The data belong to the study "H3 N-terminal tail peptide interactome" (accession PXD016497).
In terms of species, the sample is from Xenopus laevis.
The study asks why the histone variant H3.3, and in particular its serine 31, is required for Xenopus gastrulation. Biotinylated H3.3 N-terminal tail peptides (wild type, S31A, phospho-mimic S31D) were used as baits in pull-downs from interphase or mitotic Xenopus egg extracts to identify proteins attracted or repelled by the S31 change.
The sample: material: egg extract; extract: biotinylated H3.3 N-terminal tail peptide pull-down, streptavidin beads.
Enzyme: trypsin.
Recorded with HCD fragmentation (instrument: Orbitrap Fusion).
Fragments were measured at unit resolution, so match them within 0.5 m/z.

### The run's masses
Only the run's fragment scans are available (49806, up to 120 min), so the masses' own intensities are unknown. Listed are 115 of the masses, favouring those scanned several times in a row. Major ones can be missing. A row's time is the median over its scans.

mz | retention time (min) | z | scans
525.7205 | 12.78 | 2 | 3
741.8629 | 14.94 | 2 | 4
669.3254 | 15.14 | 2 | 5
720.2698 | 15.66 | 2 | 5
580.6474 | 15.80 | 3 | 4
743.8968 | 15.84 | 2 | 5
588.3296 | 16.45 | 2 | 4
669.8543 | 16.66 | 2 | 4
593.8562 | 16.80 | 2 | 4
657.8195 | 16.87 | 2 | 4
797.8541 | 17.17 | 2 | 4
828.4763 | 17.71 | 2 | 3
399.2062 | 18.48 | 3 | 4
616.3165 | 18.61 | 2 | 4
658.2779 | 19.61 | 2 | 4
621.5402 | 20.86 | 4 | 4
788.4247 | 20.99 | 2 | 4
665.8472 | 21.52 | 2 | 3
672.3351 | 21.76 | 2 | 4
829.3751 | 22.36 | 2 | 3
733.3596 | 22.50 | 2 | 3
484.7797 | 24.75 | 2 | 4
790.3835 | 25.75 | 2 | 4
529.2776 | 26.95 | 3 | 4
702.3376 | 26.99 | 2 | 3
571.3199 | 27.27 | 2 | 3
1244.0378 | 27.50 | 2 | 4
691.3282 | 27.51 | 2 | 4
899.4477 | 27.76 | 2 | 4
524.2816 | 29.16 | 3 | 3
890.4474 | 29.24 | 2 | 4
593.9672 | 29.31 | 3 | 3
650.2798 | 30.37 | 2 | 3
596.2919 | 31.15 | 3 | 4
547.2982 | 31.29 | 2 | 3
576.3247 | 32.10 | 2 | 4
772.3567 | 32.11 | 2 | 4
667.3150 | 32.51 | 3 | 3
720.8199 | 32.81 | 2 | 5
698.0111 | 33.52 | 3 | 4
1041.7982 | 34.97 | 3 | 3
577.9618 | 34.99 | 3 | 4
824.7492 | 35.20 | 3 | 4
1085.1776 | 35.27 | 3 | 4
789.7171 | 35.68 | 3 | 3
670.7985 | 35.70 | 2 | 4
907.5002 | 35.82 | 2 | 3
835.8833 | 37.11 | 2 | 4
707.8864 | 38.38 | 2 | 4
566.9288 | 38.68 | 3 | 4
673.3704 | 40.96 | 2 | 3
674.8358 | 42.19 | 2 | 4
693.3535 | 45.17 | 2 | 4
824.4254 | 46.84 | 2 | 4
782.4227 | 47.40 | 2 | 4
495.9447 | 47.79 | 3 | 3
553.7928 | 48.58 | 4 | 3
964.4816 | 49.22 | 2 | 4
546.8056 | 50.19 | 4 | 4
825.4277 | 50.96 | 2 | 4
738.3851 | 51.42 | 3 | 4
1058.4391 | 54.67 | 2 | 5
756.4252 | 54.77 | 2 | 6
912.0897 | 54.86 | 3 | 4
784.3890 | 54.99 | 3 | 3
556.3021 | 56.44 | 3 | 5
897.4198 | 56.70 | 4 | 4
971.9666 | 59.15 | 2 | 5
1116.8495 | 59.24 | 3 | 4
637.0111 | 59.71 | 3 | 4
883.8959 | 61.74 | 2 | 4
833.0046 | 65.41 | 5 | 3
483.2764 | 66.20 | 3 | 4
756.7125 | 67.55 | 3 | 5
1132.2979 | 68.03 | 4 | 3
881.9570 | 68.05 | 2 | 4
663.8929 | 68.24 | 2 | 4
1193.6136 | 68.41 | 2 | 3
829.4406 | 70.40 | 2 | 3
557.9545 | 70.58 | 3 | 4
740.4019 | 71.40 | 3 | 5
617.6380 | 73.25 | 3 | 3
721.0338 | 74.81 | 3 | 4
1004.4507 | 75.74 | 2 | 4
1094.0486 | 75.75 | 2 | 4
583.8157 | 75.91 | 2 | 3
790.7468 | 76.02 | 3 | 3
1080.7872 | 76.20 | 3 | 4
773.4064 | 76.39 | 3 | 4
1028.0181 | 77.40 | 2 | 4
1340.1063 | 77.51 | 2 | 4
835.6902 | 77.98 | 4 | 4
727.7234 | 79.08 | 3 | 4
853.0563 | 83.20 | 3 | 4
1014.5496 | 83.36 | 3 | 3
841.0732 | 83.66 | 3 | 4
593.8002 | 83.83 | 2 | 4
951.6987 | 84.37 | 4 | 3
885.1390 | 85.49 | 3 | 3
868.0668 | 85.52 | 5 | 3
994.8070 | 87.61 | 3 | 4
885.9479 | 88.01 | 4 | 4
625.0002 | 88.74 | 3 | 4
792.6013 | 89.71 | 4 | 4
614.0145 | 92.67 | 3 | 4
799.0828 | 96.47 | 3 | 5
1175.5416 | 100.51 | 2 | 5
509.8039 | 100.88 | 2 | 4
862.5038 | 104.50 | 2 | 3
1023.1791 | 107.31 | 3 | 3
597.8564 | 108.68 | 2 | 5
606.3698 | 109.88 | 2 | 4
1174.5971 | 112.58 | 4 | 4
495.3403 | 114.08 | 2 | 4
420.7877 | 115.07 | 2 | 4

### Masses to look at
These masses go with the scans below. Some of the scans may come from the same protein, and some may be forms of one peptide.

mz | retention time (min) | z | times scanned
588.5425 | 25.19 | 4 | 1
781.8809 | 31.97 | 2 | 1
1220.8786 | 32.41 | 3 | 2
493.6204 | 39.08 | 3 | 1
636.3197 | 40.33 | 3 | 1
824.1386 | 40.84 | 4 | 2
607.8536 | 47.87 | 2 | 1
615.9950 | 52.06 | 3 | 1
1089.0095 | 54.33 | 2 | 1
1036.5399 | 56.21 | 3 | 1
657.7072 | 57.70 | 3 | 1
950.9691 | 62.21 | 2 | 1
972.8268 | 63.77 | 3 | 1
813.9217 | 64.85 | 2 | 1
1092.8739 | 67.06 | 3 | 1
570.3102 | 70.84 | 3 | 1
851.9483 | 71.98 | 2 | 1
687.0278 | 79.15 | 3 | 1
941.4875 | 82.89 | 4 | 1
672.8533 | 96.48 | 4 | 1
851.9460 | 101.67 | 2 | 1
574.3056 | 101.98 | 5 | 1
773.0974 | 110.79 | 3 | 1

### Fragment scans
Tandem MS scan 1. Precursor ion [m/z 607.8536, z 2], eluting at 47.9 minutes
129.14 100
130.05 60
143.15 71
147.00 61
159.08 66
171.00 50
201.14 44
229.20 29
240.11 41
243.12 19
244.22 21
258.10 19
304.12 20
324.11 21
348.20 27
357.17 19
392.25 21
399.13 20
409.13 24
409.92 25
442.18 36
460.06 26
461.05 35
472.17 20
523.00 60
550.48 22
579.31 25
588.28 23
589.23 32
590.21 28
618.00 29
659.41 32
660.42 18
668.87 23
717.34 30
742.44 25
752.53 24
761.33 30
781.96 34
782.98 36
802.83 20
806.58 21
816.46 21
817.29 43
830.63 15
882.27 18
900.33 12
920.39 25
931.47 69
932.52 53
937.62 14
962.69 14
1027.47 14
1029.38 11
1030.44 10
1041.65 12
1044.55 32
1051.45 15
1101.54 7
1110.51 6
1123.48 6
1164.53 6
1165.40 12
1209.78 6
Best candidate: GLIDVEKELAK
Match confidence: 99%
Interpreted peaks:
143.15,a2
147.00,y1
171.00,b2
399.13,b4
409.13,y7 2+
523.00,y9 2+
579.31,y10 2+
588.28,y5
717.34,y6
816.46,y7
931.47,y8
1027.47,y9-NH3
1044.55,y9
1051.45,b10-NH3

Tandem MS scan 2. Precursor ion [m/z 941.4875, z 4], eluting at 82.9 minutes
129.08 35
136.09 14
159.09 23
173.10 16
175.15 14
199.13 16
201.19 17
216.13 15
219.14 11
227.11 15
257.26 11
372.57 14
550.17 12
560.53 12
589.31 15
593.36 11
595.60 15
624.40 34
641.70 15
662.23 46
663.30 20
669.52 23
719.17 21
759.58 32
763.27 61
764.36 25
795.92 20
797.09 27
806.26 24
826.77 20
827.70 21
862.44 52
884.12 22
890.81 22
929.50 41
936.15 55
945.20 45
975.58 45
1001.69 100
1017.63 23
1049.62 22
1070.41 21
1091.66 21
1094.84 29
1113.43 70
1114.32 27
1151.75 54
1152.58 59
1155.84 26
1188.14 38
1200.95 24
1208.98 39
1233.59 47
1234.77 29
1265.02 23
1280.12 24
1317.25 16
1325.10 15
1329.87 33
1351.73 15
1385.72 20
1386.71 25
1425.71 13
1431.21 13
Best candidate: REHSLSKPYQGVGSSTSSLWDLLGNSLVTPQYVR at M+1
Match confidence: 90%
Interpreted peaks:
129.08,a1
136.09,immonium Y
159.09,immonium W
175.15,y1
219.14,y3 2+
662.23,y5
663.30,y5 M+1
763.27,y6
764.36,y6 M+1
806.26,b22 3+
862.44,y7
936.15,b18-H2O 2+
945.20,b18 2+
975.58,y8
1001.69,b19 2+
1094.84,b20 2+
1151.75,b21 2+
1208.98,b22 2+
1233.59,y11
1234.77,y11 M+1
1265.02,b23 2+

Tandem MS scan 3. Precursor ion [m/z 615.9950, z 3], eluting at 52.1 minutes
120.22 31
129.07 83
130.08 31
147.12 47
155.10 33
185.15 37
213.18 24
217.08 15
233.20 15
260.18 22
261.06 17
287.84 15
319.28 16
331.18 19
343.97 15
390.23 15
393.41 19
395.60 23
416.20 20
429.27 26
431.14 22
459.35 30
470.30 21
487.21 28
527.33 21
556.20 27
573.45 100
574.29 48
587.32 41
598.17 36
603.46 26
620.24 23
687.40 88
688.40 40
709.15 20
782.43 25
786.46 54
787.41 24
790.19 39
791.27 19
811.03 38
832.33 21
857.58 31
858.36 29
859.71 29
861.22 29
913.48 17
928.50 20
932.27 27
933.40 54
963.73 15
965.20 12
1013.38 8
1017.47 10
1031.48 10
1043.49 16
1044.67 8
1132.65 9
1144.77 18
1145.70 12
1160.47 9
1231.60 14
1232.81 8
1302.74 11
Best candidate: GAPGFNASTDAAVLDKAIK
Match confidence: 99%
Interpreted peaks:
120.22,immonium F
129.07,b2
147.12,y1
260.18,y2
287.84,y5 2+
331.18,y3
393.41,b9-H2O 2+
459.35,y4
587.32,a7
687.40,y6
688.40,y6 M+1
709.15,y14 2+
782.43,y15 2+
786.46,y7
787.41,y7 M+1
811.03,y16 2+
857.58,y8
859.71,y17 2+
928.50,y9
1043.49,y10 or b12-NH3
1144.77,y11
1145.70,y11 M+1
1231.60,y12
1302.74,y13

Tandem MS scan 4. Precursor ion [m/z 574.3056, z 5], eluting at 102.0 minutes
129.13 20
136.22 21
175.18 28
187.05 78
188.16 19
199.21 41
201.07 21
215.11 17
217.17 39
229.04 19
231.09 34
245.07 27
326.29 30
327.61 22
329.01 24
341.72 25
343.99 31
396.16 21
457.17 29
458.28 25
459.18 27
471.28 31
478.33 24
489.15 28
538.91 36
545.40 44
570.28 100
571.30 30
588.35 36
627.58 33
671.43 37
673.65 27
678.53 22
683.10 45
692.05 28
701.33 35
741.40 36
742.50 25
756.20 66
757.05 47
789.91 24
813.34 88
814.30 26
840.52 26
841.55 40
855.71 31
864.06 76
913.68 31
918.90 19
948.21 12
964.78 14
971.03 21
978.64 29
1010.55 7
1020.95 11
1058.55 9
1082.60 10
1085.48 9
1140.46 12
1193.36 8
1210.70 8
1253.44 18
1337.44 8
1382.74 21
Best candidate: MLLTEILLDVTNEEIYHVAKETHR
Match confidence: 99%
Interpreted peaks:
136.22,immonium Y
175.18,y1
217.17,a2
245.07,b2
396.16,y3-NH3
459.18,b4
588.35,b5
627.58,y10 2+
692.05,y11 2+
701.33,b6
741.40,y6
756.20,y12 2+
813.34,y13 2+
840.52,y7
864.06,y14 2+
913.68,y15 2+
971.03,y16 2+
1140.46,y9 or y19 2+
1253.44,y10
1382.74,y11

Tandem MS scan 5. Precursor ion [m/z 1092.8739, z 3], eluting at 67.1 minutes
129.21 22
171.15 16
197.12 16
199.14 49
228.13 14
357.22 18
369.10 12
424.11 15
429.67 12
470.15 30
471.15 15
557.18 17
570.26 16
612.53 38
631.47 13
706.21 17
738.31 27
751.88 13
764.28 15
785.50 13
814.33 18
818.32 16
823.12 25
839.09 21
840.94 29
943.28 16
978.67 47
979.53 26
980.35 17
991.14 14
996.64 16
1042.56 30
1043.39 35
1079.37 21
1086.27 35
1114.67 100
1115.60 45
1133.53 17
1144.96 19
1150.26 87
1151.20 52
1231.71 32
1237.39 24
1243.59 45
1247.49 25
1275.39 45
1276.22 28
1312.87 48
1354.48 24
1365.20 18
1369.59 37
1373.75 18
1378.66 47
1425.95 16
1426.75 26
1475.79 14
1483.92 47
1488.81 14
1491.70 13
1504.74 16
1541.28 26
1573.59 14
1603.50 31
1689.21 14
Best candidate: VVINNSTSYAGSQGPSASAYVTYIRSEDALR
Match confidence: 90%
Interpreted peaks:
171.15,a2
199.14,b2
612.53,y10 2+
738.31,b15 2+
978.67,y18 2+ or b9
1042.56,y19 2+
1086.27,y20 2+
1114.67,y21 2+
1150.26,y22 2+
1231.71,y23 2+
1275.39,y24 2+
1369.59,y26 2+
1378.66,b14
1475.79,b15

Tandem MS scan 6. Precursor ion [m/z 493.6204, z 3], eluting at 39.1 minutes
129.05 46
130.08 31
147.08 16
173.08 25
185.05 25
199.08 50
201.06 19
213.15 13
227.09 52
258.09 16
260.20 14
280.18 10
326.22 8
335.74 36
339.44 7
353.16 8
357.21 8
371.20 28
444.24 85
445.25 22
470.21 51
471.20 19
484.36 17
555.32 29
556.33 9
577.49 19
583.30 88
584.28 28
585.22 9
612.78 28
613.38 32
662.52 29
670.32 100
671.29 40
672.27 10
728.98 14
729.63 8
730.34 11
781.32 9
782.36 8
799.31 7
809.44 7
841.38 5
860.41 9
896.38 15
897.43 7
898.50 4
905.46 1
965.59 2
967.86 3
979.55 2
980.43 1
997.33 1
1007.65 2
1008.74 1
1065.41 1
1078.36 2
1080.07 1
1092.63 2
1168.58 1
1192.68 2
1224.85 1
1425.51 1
Best candidate: KEIVIPEPEPSIK
Match confidence: 99%
Interpreted peaks:
129.05,y1-H2O
147.08,y1
258.09,b2
260.20,y2
335.74,y6 2+
353.16,b3-H2O
371.20,b3
444.24,y4
445.25,y4 M+1
470.21,b4
471.20,b4 M+1
583.30,b5
584.28,b5 M+1
670.32,y6
671.29,y6 M+1
781.32,y7-H2O
799.31,y7
809.44,b7
896.38,y8
897.43,y8 M+1

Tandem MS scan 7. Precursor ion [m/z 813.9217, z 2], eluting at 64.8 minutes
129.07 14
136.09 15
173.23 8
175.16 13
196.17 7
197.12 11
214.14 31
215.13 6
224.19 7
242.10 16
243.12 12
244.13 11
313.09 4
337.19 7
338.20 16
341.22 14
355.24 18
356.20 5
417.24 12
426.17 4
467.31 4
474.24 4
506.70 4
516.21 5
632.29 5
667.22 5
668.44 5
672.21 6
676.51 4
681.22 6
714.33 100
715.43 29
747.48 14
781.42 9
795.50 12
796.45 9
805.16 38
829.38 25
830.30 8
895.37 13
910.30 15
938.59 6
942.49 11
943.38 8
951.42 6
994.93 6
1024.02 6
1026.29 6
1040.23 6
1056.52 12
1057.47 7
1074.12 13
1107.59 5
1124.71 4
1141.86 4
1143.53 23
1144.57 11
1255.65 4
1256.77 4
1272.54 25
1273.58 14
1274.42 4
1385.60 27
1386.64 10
Best candidate: QLLESNLDPAELER
Match confidence: 99%
Interpreted peaks:
175.16,y1
214.14,a2
224.19,b2-H2O
242.10,b2
337.19,b3-H2O
338.20,b3-NH3
355.24,b3
356.20,b3 M+1
417.24,y3
467.31,b4-NH3
667.22,b6-H2O
714.33,y6
715.43,y6 M+1
781.42,b7-NH3
805.16,precursor-H2O 2+
829.38,y7
830.30,y7 M+1
895.37,b8-H2O
942.49,y8
943.38,y8 M+1
1056.52,y9
1057.47,y9 M+1
1143.53,y10
1144.57,y10 M+1
1255.65,y11-NH3
1272.54,y11
1273.58,y11 M+1
1385.60,y12
1386.64,y12 M+1

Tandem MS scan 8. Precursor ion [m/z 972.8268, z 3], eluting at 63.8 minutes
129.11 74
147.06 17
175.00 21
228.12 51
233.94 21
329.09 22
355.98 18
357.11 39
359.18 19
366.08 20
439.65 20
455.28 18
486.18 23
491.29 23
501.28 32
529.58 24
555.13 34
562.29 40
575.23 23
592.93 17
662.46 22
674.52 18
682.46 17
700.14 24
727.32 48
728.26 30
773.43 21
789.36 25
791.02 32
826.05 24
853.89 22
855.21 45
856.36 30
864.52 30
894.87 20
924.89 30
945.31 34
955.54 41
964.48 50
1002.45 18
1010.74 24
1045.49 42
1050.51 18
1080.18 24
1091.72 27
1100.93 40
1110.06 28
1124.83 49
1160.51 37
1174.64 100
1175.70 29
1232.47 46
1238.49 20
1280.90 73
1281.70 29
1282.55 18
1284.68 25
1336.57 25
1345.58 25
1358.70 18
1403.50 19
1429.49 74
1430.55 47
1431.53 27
Best candidate: VKEPFVQEATSTSDILNAMKPEPAADK
Match confidence: 99%
Interpreted peaks:
129.11,y1-H2O
147.06,y1
228.12,b2
329.09,a3
357.11,b3
501.28,y5
682.46,b6-H2O
727.32,y7
855.21,y8
856.36,y8 M+1
864.52,b16-H2O 2+
894.87,y17 2+
945.31,y18 2+
1045.49,y20 2+
1232.47,y23 2+
1280.90,y24 2+
1284.68,y12
1345.58,y25 2+

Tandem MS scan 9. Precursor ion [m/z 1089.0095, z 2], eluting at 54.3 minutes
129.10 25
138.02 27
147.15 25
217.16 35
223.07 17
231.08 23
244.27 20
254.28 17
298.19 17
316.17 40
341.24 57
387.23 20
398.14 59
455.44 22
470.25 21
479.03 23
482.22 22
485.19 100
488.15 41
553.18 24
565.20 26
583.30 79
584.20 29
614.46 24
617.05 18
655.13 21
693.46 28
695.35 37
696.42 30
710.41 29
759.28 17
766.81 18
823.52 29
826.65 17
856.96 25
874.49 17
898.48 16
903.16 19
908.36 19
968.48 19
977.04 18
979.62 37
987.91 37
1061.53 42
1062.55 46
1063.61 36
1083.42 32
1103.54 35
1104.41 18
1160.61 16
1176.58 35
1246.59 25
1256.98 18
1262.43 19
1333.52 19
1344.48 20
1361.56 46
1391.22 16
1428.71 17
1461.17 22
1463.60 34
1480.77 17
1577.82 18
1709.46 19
Best candidate: TDVATLNTSNGPSGS(ph)PISGPPK
Match confidence: 90%
Also possible: TDVATLNTSNGPS(ph)GSPISGPPK (confidence 10%)
Interpreted peaks, taking the likeliest candidate:
129.10,y1-H2O
147.15,y1
217.16,b2
244.27,y2
298.19,b3-H2O
316.17,b3
341.24,y3
387.23,b4
398.14,y4
470.25,b5-H2O
485.19,y5
488.15,b5
583.30,b6-H2O
584.20,b6-H2O M+1
695.35,y7
903.16,b9
908.36,y10-H3PO4
1062.55,y12-H3PO4
1063.61,y12-H3PO4 M+1
1103.54,y11
1104.41,y11 M+1
1160.61,y12
1176.58,y13-H3PO4
1344.48,y14-NH3
1361.56,y14

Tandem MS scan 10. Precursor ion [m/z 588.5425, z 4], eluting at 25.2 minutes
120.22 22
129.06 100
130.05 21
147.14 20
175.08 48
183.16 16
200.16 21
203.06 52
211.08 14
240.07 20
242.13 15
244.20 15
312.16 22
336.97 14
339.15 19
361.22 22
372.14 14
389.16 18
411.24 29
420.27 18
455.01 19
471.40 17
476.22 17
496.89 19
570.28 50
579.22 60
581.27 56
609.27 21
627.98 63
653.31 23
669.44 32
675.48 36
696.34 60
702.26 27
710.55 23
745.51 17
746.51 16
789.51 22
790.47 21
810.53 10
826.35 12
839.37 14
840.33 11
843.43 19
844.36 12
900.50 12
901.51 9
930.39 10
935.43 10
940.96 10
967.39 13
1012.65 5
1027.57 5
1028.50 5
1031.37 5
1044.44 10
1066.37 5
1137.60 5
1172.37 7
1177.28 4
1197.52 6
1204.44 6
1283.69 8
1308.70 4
Best candidate: KEMPSEHQPLQNSFDGLVHR at M+2
Match confidence: 99%
Interpreted peaks:
175.08,y1
240.07,b2-H2O
312.16,y2
361.22,a3
372.14,b3-NH3
389.16,b3
411.24,y3
420.27,b7 2+
581.27,y5
609.27,b16 3+
653.31,b11 2+
696.34,y6
702.26,b6
710.55,b12 2+
826.35,y7-NH3
839.37,b7
843.43,y7
844.36,y7 M+1
930.39,y8
967.39,b8
1027.57,y9-NH3
1044.44,y9

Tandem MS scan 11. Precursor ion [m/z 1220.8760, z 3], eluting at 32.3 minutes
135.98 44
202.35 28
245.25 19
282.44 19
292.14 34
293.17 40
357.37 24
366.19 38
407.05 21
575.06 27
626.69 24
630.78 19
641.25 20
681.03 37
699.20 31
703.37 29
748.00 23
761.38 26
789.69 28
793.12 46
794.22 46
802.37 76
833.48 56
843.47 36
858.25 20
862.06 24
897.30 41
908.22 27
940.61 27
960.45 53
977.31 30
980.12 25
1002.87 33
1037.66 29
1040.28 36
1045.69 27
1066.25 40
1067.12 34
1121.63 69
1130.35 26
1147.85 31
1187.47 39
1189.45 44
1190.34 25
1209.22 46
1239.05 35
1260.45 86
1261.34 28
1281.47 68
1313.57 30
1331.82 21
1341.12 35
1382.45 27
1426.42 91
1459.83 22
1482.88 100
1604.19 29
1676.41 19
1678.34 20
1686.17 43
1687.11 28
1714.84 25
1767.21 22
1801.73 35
Best candidate: QYYENLSGGSSPNNPHNSPQSAAPSNSGDGSELAAR
Match confidence: 90%
Interpreted peaks:
135.98,immonium Y
292.14,b2
630.78,y13 2+
703.37,y7
858.25,y18 2+ or y9-NH3
1130.35,b21 2+
1189.45,y24 2+
1260.45,y13
1261.34,y13 M+1
1281.47,y26 2+
1313.57,y14-H2O
1331.82,y14
1341.12,b26-H2O 2+
1382.45,y29 2+
1604.19,y33 2+
1676.41,y34-H2O 2+
1714.84,y18
1767.21,y35 2+
1801.73,y19

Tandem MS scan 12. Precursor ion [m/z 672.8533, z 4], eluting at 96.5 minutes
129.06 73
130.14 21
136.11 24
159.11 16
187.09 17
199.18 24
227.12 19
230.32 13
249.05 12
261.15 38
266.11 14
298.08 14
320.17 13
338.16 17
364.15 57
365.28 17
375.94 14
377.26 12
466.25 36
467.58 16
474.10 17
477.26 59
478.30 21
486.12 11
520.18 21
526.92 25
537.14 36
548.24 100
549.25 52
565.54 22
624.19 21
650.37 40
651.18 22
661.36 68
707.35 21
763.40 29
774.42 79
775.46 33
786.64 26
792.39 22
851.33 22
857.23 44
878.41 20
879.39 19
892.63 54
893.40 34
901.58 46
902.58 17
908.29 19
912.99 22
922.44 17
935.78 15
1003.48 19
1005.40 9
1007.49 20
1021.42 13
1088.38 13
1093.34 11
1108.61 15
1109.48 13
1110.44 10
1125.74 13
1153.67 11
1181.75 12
Best candidate: SLHQAILDETKGDYETILIALCGGK
Match confidence: 99%
Interpreted peaks:
129.06,y1-H2O
136.11,immonium Y
187.09,y2-NH3
261.15,y3
320.17,b3-H2O
338.16,b3
364.15,y4
365.28,y4 M+1
466.25,b4
477.26,y5
478.30,y5 M+1
537.14,b5
548.24,y6
650.37,b6
651.18,b6 M+1
661.36,y7
763.40,b7
774.42,y8
775.46,y8 M+1
786.64,b14 2+
878.41,b8
892.63,b16-H2O 2+
901.58,b16 2+
1007.49,b9
1108.61,b10
1109.48,b10 M+1

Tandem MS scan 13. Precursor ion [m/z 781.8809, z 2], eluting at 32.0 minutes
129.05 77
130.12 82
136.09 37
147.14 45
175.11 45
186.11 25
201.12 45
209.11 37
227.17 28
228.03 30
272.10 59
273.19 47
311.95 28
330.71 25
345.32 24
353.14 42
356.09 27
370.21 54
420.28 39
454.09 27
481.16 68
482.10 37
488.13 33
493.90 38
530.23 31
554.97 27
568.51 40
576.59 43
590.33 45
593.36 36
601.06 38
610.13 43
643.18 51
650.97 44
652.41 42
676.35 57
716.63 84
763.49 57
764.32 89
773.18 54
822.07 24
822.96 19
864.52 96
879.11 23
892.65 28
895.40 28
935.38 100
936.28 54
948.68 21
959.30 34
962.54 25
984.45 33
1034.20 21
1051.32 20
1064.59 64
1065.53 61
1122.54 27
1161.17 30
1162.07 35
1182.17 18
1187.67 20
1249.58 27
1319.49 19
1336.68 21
Best candidate: EPSGQEATSTSDLLK
Match confidence: 99%
Interpreted peaks:
129.05,y1-H2O
147.14,y1
209.11,b2-H2O
227.17,b2
353.14,b4-H2O
481.16,b5-H2O
676.35,y6
763.49,y7
773.18,precursor-H2O 2+
864.52,y8
935.38,y9
936.28,y9 M+1
1064.59,y10
1249.58,y12
1336.68,y13

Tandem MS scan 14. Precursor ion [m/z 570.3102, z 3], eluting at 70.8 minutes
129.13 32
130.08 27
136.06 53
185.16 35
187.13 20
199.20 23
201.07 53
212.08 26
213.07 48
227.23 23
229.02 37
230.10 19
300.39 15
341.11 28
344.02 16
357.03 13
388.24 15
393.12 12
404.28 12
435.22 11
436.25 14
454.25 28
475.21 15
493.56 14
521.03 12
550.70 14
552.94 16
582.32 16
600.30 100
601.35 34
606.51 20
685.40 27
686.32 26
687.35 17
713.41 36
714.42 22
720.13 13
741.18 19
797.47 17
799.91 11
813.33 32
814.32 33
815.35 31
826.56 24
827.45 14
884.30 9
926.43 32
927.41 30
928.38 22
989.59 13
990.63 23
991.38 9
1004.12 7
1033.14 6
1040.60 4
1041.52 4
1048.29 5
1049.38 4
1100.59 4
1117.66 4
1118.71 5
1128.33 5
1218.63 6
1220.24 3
Best candidate: VEDFTQYIIPDKLK
Match confidence: 99%
Interpreted peaks:
129.13,y1-H2O
136.06,immonium Y
201.07,a2
229.02,b2
344.02,b3
388.24,y3
582.32,y5-H2O
600.30,y5
601.35,y5 M+1
713.41,y6
720.13,b6
741.18,y12 2+
826.56,y7
827.45,y7 M+1
989.59,y8
1100.59,y9-NH3
1117.66,y9
1218.63,y10

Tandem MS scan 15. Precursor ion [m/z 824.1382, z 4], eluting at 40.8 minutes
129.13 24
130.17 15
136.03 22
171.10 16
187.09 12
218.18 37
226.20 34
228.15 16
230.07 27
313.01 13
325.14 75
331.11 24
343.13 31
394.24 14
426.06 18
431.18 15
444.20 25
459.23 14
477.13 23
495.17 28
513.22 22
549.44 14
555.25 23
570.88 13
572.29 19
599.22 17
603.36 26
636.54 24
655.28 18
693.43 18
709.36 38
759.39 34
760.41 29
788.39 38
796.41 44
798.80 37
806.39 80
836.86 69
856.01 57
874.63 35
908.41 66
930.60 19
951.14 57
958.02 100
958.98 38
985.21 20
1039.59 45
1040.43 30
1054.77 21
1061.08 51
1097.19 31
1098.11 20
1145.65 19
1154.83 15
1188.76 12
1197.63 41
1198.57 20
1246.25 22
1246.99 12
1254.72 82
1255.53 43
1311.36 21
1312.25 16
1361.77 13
Best candidate: IGGDTGATINSNDYGFGGQKRPLDDGDQPEAK
Match confidence: 99%
Interpreted peaks:
129.13,y1-H2O
136.03,immonium Y
171.10,b2
218.18,y2
228.15,b3
325.14,b4-H2O
343.13,b4
426.06,b5-H2O or y4-H2O
444.20,y4 or b5
555.25,y5-NH3 or b7-NH3
572.29,y5 or b7
655.28,b8-H2O
693.43,y19 3+
798.80,y22 3+ or y14 2+
836.86,y23 3+
856.01,y16 2+
874.63,y24 3+
908.41,y25 3+ or b27 3+
951.14,y27 3+ or b28 3+
958.02,y18 2+
1039.59,y19 2+
1061.08,y31 3+
1097.19,y20 2+
1197.63,y22 2+
1254.72,y23 2+
1311.36,y24 2+
1361.77,b27 2+ or y25 2+

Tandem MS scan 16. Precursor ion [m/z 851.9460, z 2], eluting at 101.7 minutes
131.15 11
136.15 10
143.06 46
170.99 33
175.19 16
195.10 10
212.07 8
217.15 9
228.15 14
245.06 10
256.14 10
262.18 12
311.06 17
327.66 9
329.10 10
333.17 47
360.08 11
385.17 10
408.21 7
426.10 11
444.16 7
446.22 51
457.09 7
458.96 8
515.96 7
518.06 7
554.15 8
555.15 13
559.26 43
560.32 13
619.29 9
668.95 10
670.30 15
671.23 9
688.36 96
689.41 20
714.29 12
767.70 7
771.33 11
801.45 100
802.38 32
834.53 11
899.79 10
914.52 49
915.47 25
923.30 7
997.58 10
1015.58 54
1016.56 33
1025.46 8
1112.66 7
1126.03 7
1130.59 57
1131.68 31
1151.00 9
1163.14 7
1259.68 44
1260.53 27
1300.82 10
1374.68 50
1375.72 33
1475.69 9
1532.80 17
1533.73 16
Best candidate: GLGTDEDTLIEILASR
Match confidence: 99%
Interpreted peaks:
143.06,a2
170.99,b2
175.19,y1
228.15,b3
245.06,y2-NH3
262.18,y2
311.06,b4-H2O
329.10,b4
333.17,y3
426.10,b5-H2O
444.16,b5
446.22,y4
555.15,b6-H2O
559.26,y5
560.32,y5 M+1
670.30,b7-H2O or y6-H2O
688.36,y6
689.41,y6 M+1
771.33,b8-H2O
801.45,y7
802.38,y7 M+1
914.52,y8
915.47,y8 M+1
997.58,y9-H2O
1015.58,y9
1016.56,y9 M+1
1112.66,y10-H2O
1130.59,y10
1131.68,y10 M+1
1259.68,y11
1260.53,y11 M+1
1374.68,y12
1375.72,y12 M+1
1475.69,y13
1532.80,y14
1533.73,y14 M+1

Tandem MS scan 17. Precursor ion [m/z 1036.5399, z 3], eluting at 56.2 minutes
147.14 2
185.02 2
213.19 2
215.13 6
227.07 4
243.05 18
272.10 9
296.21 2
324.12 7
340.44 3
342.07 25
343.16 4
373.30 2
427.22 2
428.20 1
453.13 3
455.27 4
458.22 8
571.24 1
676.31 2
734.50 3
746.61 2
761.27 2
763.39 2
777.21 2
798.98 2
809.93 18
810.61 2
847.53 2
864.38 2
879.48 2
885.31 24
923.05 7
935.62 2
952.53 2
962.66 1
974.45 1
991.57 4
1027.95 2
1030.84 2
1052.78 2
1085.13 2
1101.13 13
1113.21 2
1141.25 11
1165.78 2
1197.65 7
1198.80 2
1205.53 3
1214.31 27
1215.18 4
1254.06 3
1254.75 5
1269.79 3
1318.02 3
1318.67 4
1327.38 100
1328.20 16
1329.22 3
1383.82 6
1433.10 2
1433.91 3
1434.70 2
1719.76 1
Compared with scan 13, the neutral mass is about 1544.85 Da heavier. Shared peaks include scan 13's y6, y7, y8 and y9.
Best candidate: EIVIPEPEPSIKGREPSGQEATSTSDLLK
Match confidence: 99%
Interpreted peaks:
215.13,a2
243.05,b2
324.12,b3-H2O
342.07,b3
373.30,y3
455.27,b4
676.31,y6
734.50,y21 3+
763.39,y7
809.93,y23 3+
864.38,y8
885.31,y25 3+
923.05,y26 3+
935.62,y9
1101.13,y21 2+
1165.78,y22 2+
1214.31,y23 2+
1269.79,y24-H2O 2+
1327.38,y25 2+
1383.82,y26 2+

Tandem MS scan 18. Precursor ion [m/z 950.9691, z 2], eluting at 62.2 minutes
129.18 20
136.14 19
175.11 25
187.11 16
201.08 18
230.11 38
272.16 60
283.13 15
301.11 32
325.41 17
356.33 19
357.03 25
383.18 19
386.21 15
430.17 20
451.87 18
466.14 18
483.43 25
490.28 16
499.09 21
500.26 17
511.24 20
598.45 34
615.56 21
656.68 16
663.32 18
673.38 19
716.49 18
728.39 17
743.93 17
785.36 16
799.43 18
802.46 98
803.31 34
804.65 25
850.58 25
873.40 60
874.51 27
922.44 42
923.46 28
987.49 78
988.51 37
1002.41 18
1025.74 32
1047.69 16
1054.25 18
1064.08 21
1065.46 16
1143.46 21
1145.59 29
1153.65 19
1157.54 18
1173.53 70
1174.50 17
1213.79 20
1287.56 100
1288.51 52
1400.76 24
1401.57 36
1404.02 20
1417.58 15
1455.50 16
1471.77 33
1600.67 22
Best candidate: TQAEALNWNAPSQAFPR
Match confidence: 99%
Interpreted peaks:
175.11,y1
230.11,b2
272.16,y2
283.13,b3-H2O
301.11,b3
430.17,b4
490.28,y4
728.39,b7
785.36,y7-NH3
802.46,y7
803.31,y7 M+1
873.40,y8
874.51,y8 M+1
987.49,y9
988.51,y9 M+1
1173.53,y10
1174.50,y10 M+1
1287.56,y11
1288.51,y11 M+1
1400.76,y12
1471.77,y13
1600.67,y14

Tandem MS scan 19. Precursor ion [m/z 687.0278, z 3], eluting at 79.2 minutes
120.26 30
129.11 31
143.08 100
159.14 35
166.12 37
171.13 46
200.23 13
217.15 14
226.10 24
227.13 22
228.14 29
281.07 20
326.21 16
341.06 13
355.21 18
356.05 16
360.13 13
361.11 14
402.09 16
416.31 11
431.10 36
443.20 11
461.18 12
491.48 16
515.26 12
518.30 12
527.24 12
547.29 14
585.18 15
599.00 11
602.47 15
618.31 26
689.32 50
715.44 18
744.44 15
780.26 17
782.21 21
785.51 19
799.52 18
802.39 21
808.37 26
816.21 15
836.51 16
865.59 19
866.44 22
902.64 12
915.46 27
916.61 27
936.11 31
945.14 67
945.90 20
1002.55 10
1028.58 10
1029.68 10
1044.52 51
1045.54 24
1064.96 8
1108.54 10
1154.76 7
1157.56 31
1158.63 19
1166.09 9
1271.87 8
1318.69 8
Compared with scan 16, the neutral mass is about 356.18 Da heavier. Recurring here: that scan's b2 and b3. Shifted by that mass: that scan's y2 to 618.31 (y5 here), y3 to 689.32 (y6 here), y4 to 802.39 (y7 here), y5 to 915.46 (y8 here), y6 to 1044.52 (y9 here).
Best candidate: GLGTDEDTLIEILASRNNK
Match confidence: 99%
Interpreted peaks:
129.11,y1-H2O
143.08,a2
171.13,b2
228.14,b3
618.31,y5
689.32,y6
799.52,y14-H2O 2+
802.39,y7
808.37,y14 2+
866.44,y15 2+
915.46,y8
916.61,y16 2+
936.11,y17-H2O 2+
945.14,y17 2+
1044.52,y9
1045.54,y9 M+1
1157.56,y10
1158.63,y10 M+1

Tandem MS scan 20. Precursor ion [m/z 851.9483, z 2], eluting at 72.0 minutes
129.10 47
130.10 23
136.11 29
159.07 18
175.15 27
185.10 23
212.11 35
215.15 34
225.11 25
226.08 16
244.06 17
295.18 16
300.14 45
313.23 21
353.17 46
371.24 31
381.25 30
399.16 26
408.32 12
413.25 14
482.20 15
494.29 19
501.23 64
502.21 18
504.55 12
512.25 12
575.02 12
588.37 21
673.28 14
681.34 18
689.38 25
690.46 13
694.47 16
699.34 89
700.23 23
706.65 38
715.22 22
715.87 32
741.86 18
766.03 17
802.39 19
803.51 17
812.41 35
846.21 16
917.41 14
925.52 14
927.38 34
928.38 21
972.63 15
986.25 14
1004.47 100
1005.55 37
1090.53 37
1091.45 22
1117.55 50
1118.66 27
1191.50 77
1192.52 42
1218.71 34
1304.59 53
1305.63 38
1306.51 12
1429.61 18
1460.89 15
Best candidate: EIGVITYDIPTPAGEK
Match confidence: 70%
Also possible: ELGVITYDIPTPAGEK (confidence 30%)
Interpreted peaks, taking the likeliest candidate:
129.10,y1-H2O
136.11,immonium Y
215.15,a2
225.11,b2-H2O
300.14,b3
371.24,a4
381.25,b4-H2O
399.16,b4
494.29,b5-H2O
501.23,y5
502.21,y5 M+1
512.25,b5
681.34,y7-H2O
699.34,y7
700.23,y7 M+1
812.41,y8
927.38,y9
928.38,y9 M+1
1004.47,b9
1005.55,b9 M+1
1090.53,y10
1091.45,y10 M+1
1191.50,y11
1192.52,y11 M+1
1304.59,y12
1305.63,y12 M+1

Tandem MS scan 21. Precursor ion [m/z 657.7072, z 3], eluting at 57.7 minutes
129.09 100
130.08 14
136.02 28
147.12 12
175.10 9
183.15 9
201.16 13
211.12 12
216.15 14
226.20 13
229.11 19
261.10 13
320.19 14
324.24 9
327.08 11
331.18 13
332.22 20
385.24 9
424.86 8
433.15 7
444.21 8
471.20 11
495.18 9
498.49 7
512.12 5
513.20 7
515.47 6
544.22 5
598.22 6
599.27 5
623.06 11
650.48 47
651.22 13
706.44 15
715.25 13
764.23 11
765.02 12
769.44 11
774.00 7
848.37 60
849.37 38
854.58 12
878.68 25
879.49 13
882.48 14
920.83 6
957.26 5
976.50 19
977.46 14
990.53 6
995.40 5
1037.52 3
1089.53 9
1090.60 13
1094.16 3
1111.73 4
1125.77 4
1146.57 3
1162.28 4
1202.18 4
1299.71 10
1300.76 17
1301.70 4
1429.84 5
Best candidate: SKDIVEPLLKPQWYVR
Match confidence: 99%
Interpreted peaks:
136.02,immonium Y
175.10,y1
216.15,b2
331.18,b3
385.24,b7 2+
424.86,y6 2+
444.21,b4
498.49,b9 2+
650.48,y10 2+
715.25,y11 2+
764.23,y12 2+
769.44,b7
848.37,y6
849.37,y6 M+1
878.68,y14 2+
882.48,b8
976.50,y7
977.46,y7 M+1
1089.53,y8
1299.71,y10

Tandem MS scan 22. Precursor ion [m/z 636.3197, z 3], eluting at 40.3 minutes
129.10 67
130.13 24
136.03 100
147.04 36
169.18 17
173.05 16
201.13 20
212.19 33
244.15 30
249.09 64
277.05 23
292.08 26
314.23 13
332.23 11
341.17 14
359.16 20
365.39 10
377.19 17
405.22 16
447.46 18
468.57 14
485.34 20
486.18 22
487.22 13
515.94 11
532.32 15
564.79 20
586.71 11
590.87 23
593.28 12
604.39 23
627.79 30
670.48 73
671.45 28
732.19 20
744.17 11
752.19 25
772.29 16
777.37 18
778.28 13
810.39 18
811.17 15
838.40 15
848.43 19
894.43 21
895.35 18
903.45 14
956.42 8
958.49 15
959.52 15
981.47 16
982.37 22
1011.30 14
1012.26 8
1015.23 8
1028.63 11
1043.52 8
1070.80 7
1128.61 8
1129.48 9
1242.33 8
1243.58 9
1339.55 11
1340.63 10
Best candidate: LYQYPNFSGPHSALANK
Match confidence: 99%
Interpreted peaks:
129.10,y1-H2O
136.03,immonium Y
147.04,y1
244.15,y2-NH3
249.09,a2
277.05,b2
332.23,y3
377.19,a3 or y11 3+
405.22,b3
447.46,y13 3+ or y9 2+
564.79,y11 2+
670.48,y13 2+
732.19,b13 2+
752.19,y14 2+
894.43,y9
981.47,y10
1128.61,y11
1242.33,y12
1339.55,y13
1340.63,y13 M+1

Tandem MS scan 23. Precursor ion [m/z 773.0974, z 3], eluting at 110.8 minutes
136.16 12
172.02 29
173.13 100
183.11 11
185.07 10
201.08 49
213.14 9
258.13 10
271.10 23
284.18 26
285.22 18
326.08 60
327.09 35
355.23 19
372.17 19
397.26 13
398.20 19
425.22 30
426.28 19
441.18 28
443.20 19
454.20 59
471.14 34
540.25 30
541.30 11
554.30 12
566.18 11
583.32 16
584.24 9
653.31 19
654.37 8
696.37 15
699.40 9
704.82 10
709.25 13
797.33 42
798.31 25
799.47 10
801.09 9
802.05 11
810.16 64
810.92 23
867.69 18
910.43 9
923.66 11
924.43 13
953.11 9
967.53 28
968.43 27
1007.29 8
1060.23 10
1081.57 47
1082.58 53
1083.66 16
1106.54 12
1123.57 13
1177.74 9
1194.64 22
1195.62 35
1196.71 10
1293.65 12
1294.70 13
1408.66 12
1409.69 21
Best candidate: SLGNVIDPLDVINGITLEGLHK
Match confidence: 99%
Interpreted peaks:
173.13,a2
183.11,b2-H2O
201.08,b2
258.13,b3
284.18,y2
372.17,b4
397.26,y3
443.20,a5
454.20,y4
471.14,b5
540.25,y15 3+
583.32,y5
696.37,y6
699.40,b7
704.82,y13 2+ or b14 2+
797.33,y7
798.31,y7 M+1
801.09,y15-H2O 2+
810.16,y15 2+
867.69,y16 2+
910.43,y8
924.43,y17 2+
967.53,y9
1081.57,y10
1106.54,y21-H2O 2+ or b11-NH3
1123.57,b11
1194.64,y11
1293.65,y12
1408.66,y13

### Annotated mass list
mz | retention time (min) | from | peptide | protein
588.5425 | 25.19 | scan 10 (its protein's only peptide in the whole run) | KEMPSEHQPLQNSFDGLVHR at M+2 | sec31b.L (rests on one peptide)
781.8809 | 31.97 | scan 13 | EPSGQEATSTSDLLK | srrm1.S
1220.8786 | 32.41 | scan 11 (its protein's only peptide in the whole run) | QYYENLSGGSSPNNPHNSPQSAAPSNSGDGSELAAR | eef1d.L (rests on one peptide)
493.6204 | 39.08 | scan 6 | KEIVIPEPEPSIK | srrm1.S
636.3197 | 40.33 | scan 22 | LYQYPNFSGPHSALANK | eif2a.L
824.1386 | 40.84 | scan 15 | IGGDTGATINSNDYGFGGQKRPLDDGDQPEAK | fubp1.L
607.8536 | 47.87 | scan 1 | GLIDVEKELAK | vars1.S
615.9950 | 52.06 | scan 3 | GAPGFNASTDAAVLDKAIK | Annexin (A0A974DTL0)
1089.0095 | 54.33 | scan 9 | TDVATLNTSNGPSGS(ph)PISGPPK (site uncertain) | vars1.S
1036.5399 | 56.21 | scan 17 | EIVIPEPEPSIKGREPSGQEATSTSDLLK | srrm1.S
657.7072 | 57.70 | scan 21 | SKDIVEPLLKPQWYVR | vars1.S
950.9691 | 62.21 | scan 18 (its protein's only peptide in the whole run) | TQAEALNWNAPSQAFPR | tbcd.L (rests on one peptide)
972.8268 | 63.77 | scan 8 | VKEPFVQEATSTSDILNAMKPEPAADK | a variant or close relative of srrm1.S
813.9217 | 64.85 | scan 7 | QLLESNLDPAELER | vars1.S
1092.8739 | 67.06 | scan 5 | VVINNSTSYAGSQGPSASAYVTYIRSEDALR | cnot4.S
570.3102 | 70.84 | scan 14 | VEDFTQYIIPDKLK | naf1.L
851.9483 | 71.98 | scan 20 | EIGVITYDIPTPAGEK (I or L uncertain) | vars1.S
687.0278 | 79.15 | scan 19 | GLGTDEDTLIEILASRNNK | Annexin (A0A974DTL0)
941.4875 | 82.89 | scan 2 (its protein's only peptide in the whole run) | REHSLSKPYQGVGSSTSSLWDLLGNSLVTPQYVR at M+1 | lman2l.L (rests on one peptide)
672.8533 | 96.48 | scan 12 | SLHQAILDETKGDYETILIALCGGK | Annexin (A0A974DTL0)
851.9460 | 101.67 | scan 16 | GLGTDEDTLIEILASR | Annexin (A0A974DTL0)
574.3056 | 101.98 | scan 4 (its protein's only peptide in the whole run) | MLLTEILLDVTNEEIYHVAKETHR | pnisr.S (rests on one peptide)
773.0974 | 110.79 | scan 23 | SLGNVIDPLDVINGITLEGLHK | vars1.S

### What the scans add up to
- Scans 1, 7, 9, 20, 21 and 23: 6 peptides of Valine--tRNA ligase (vars1.S, Q5U5C2). These scans cover residues 191-212, 255-270, 645-660, 845-880 and 1172-1182 of its 1243 residues.
- Scans 3, 12, 16 and 19: 4 peptides of Annexin (XELAEV_18010117mg, A0A974DTL0). These scans cover residues 30-48, 121-139 and 314-338 of its 338 residues.
- Scans 6, 8, 13 and 17: 4 peptides of Serine/arginine repetitive matrix protein 1 (srrm1.S, A0A8J1MBL5) or of its close relatives.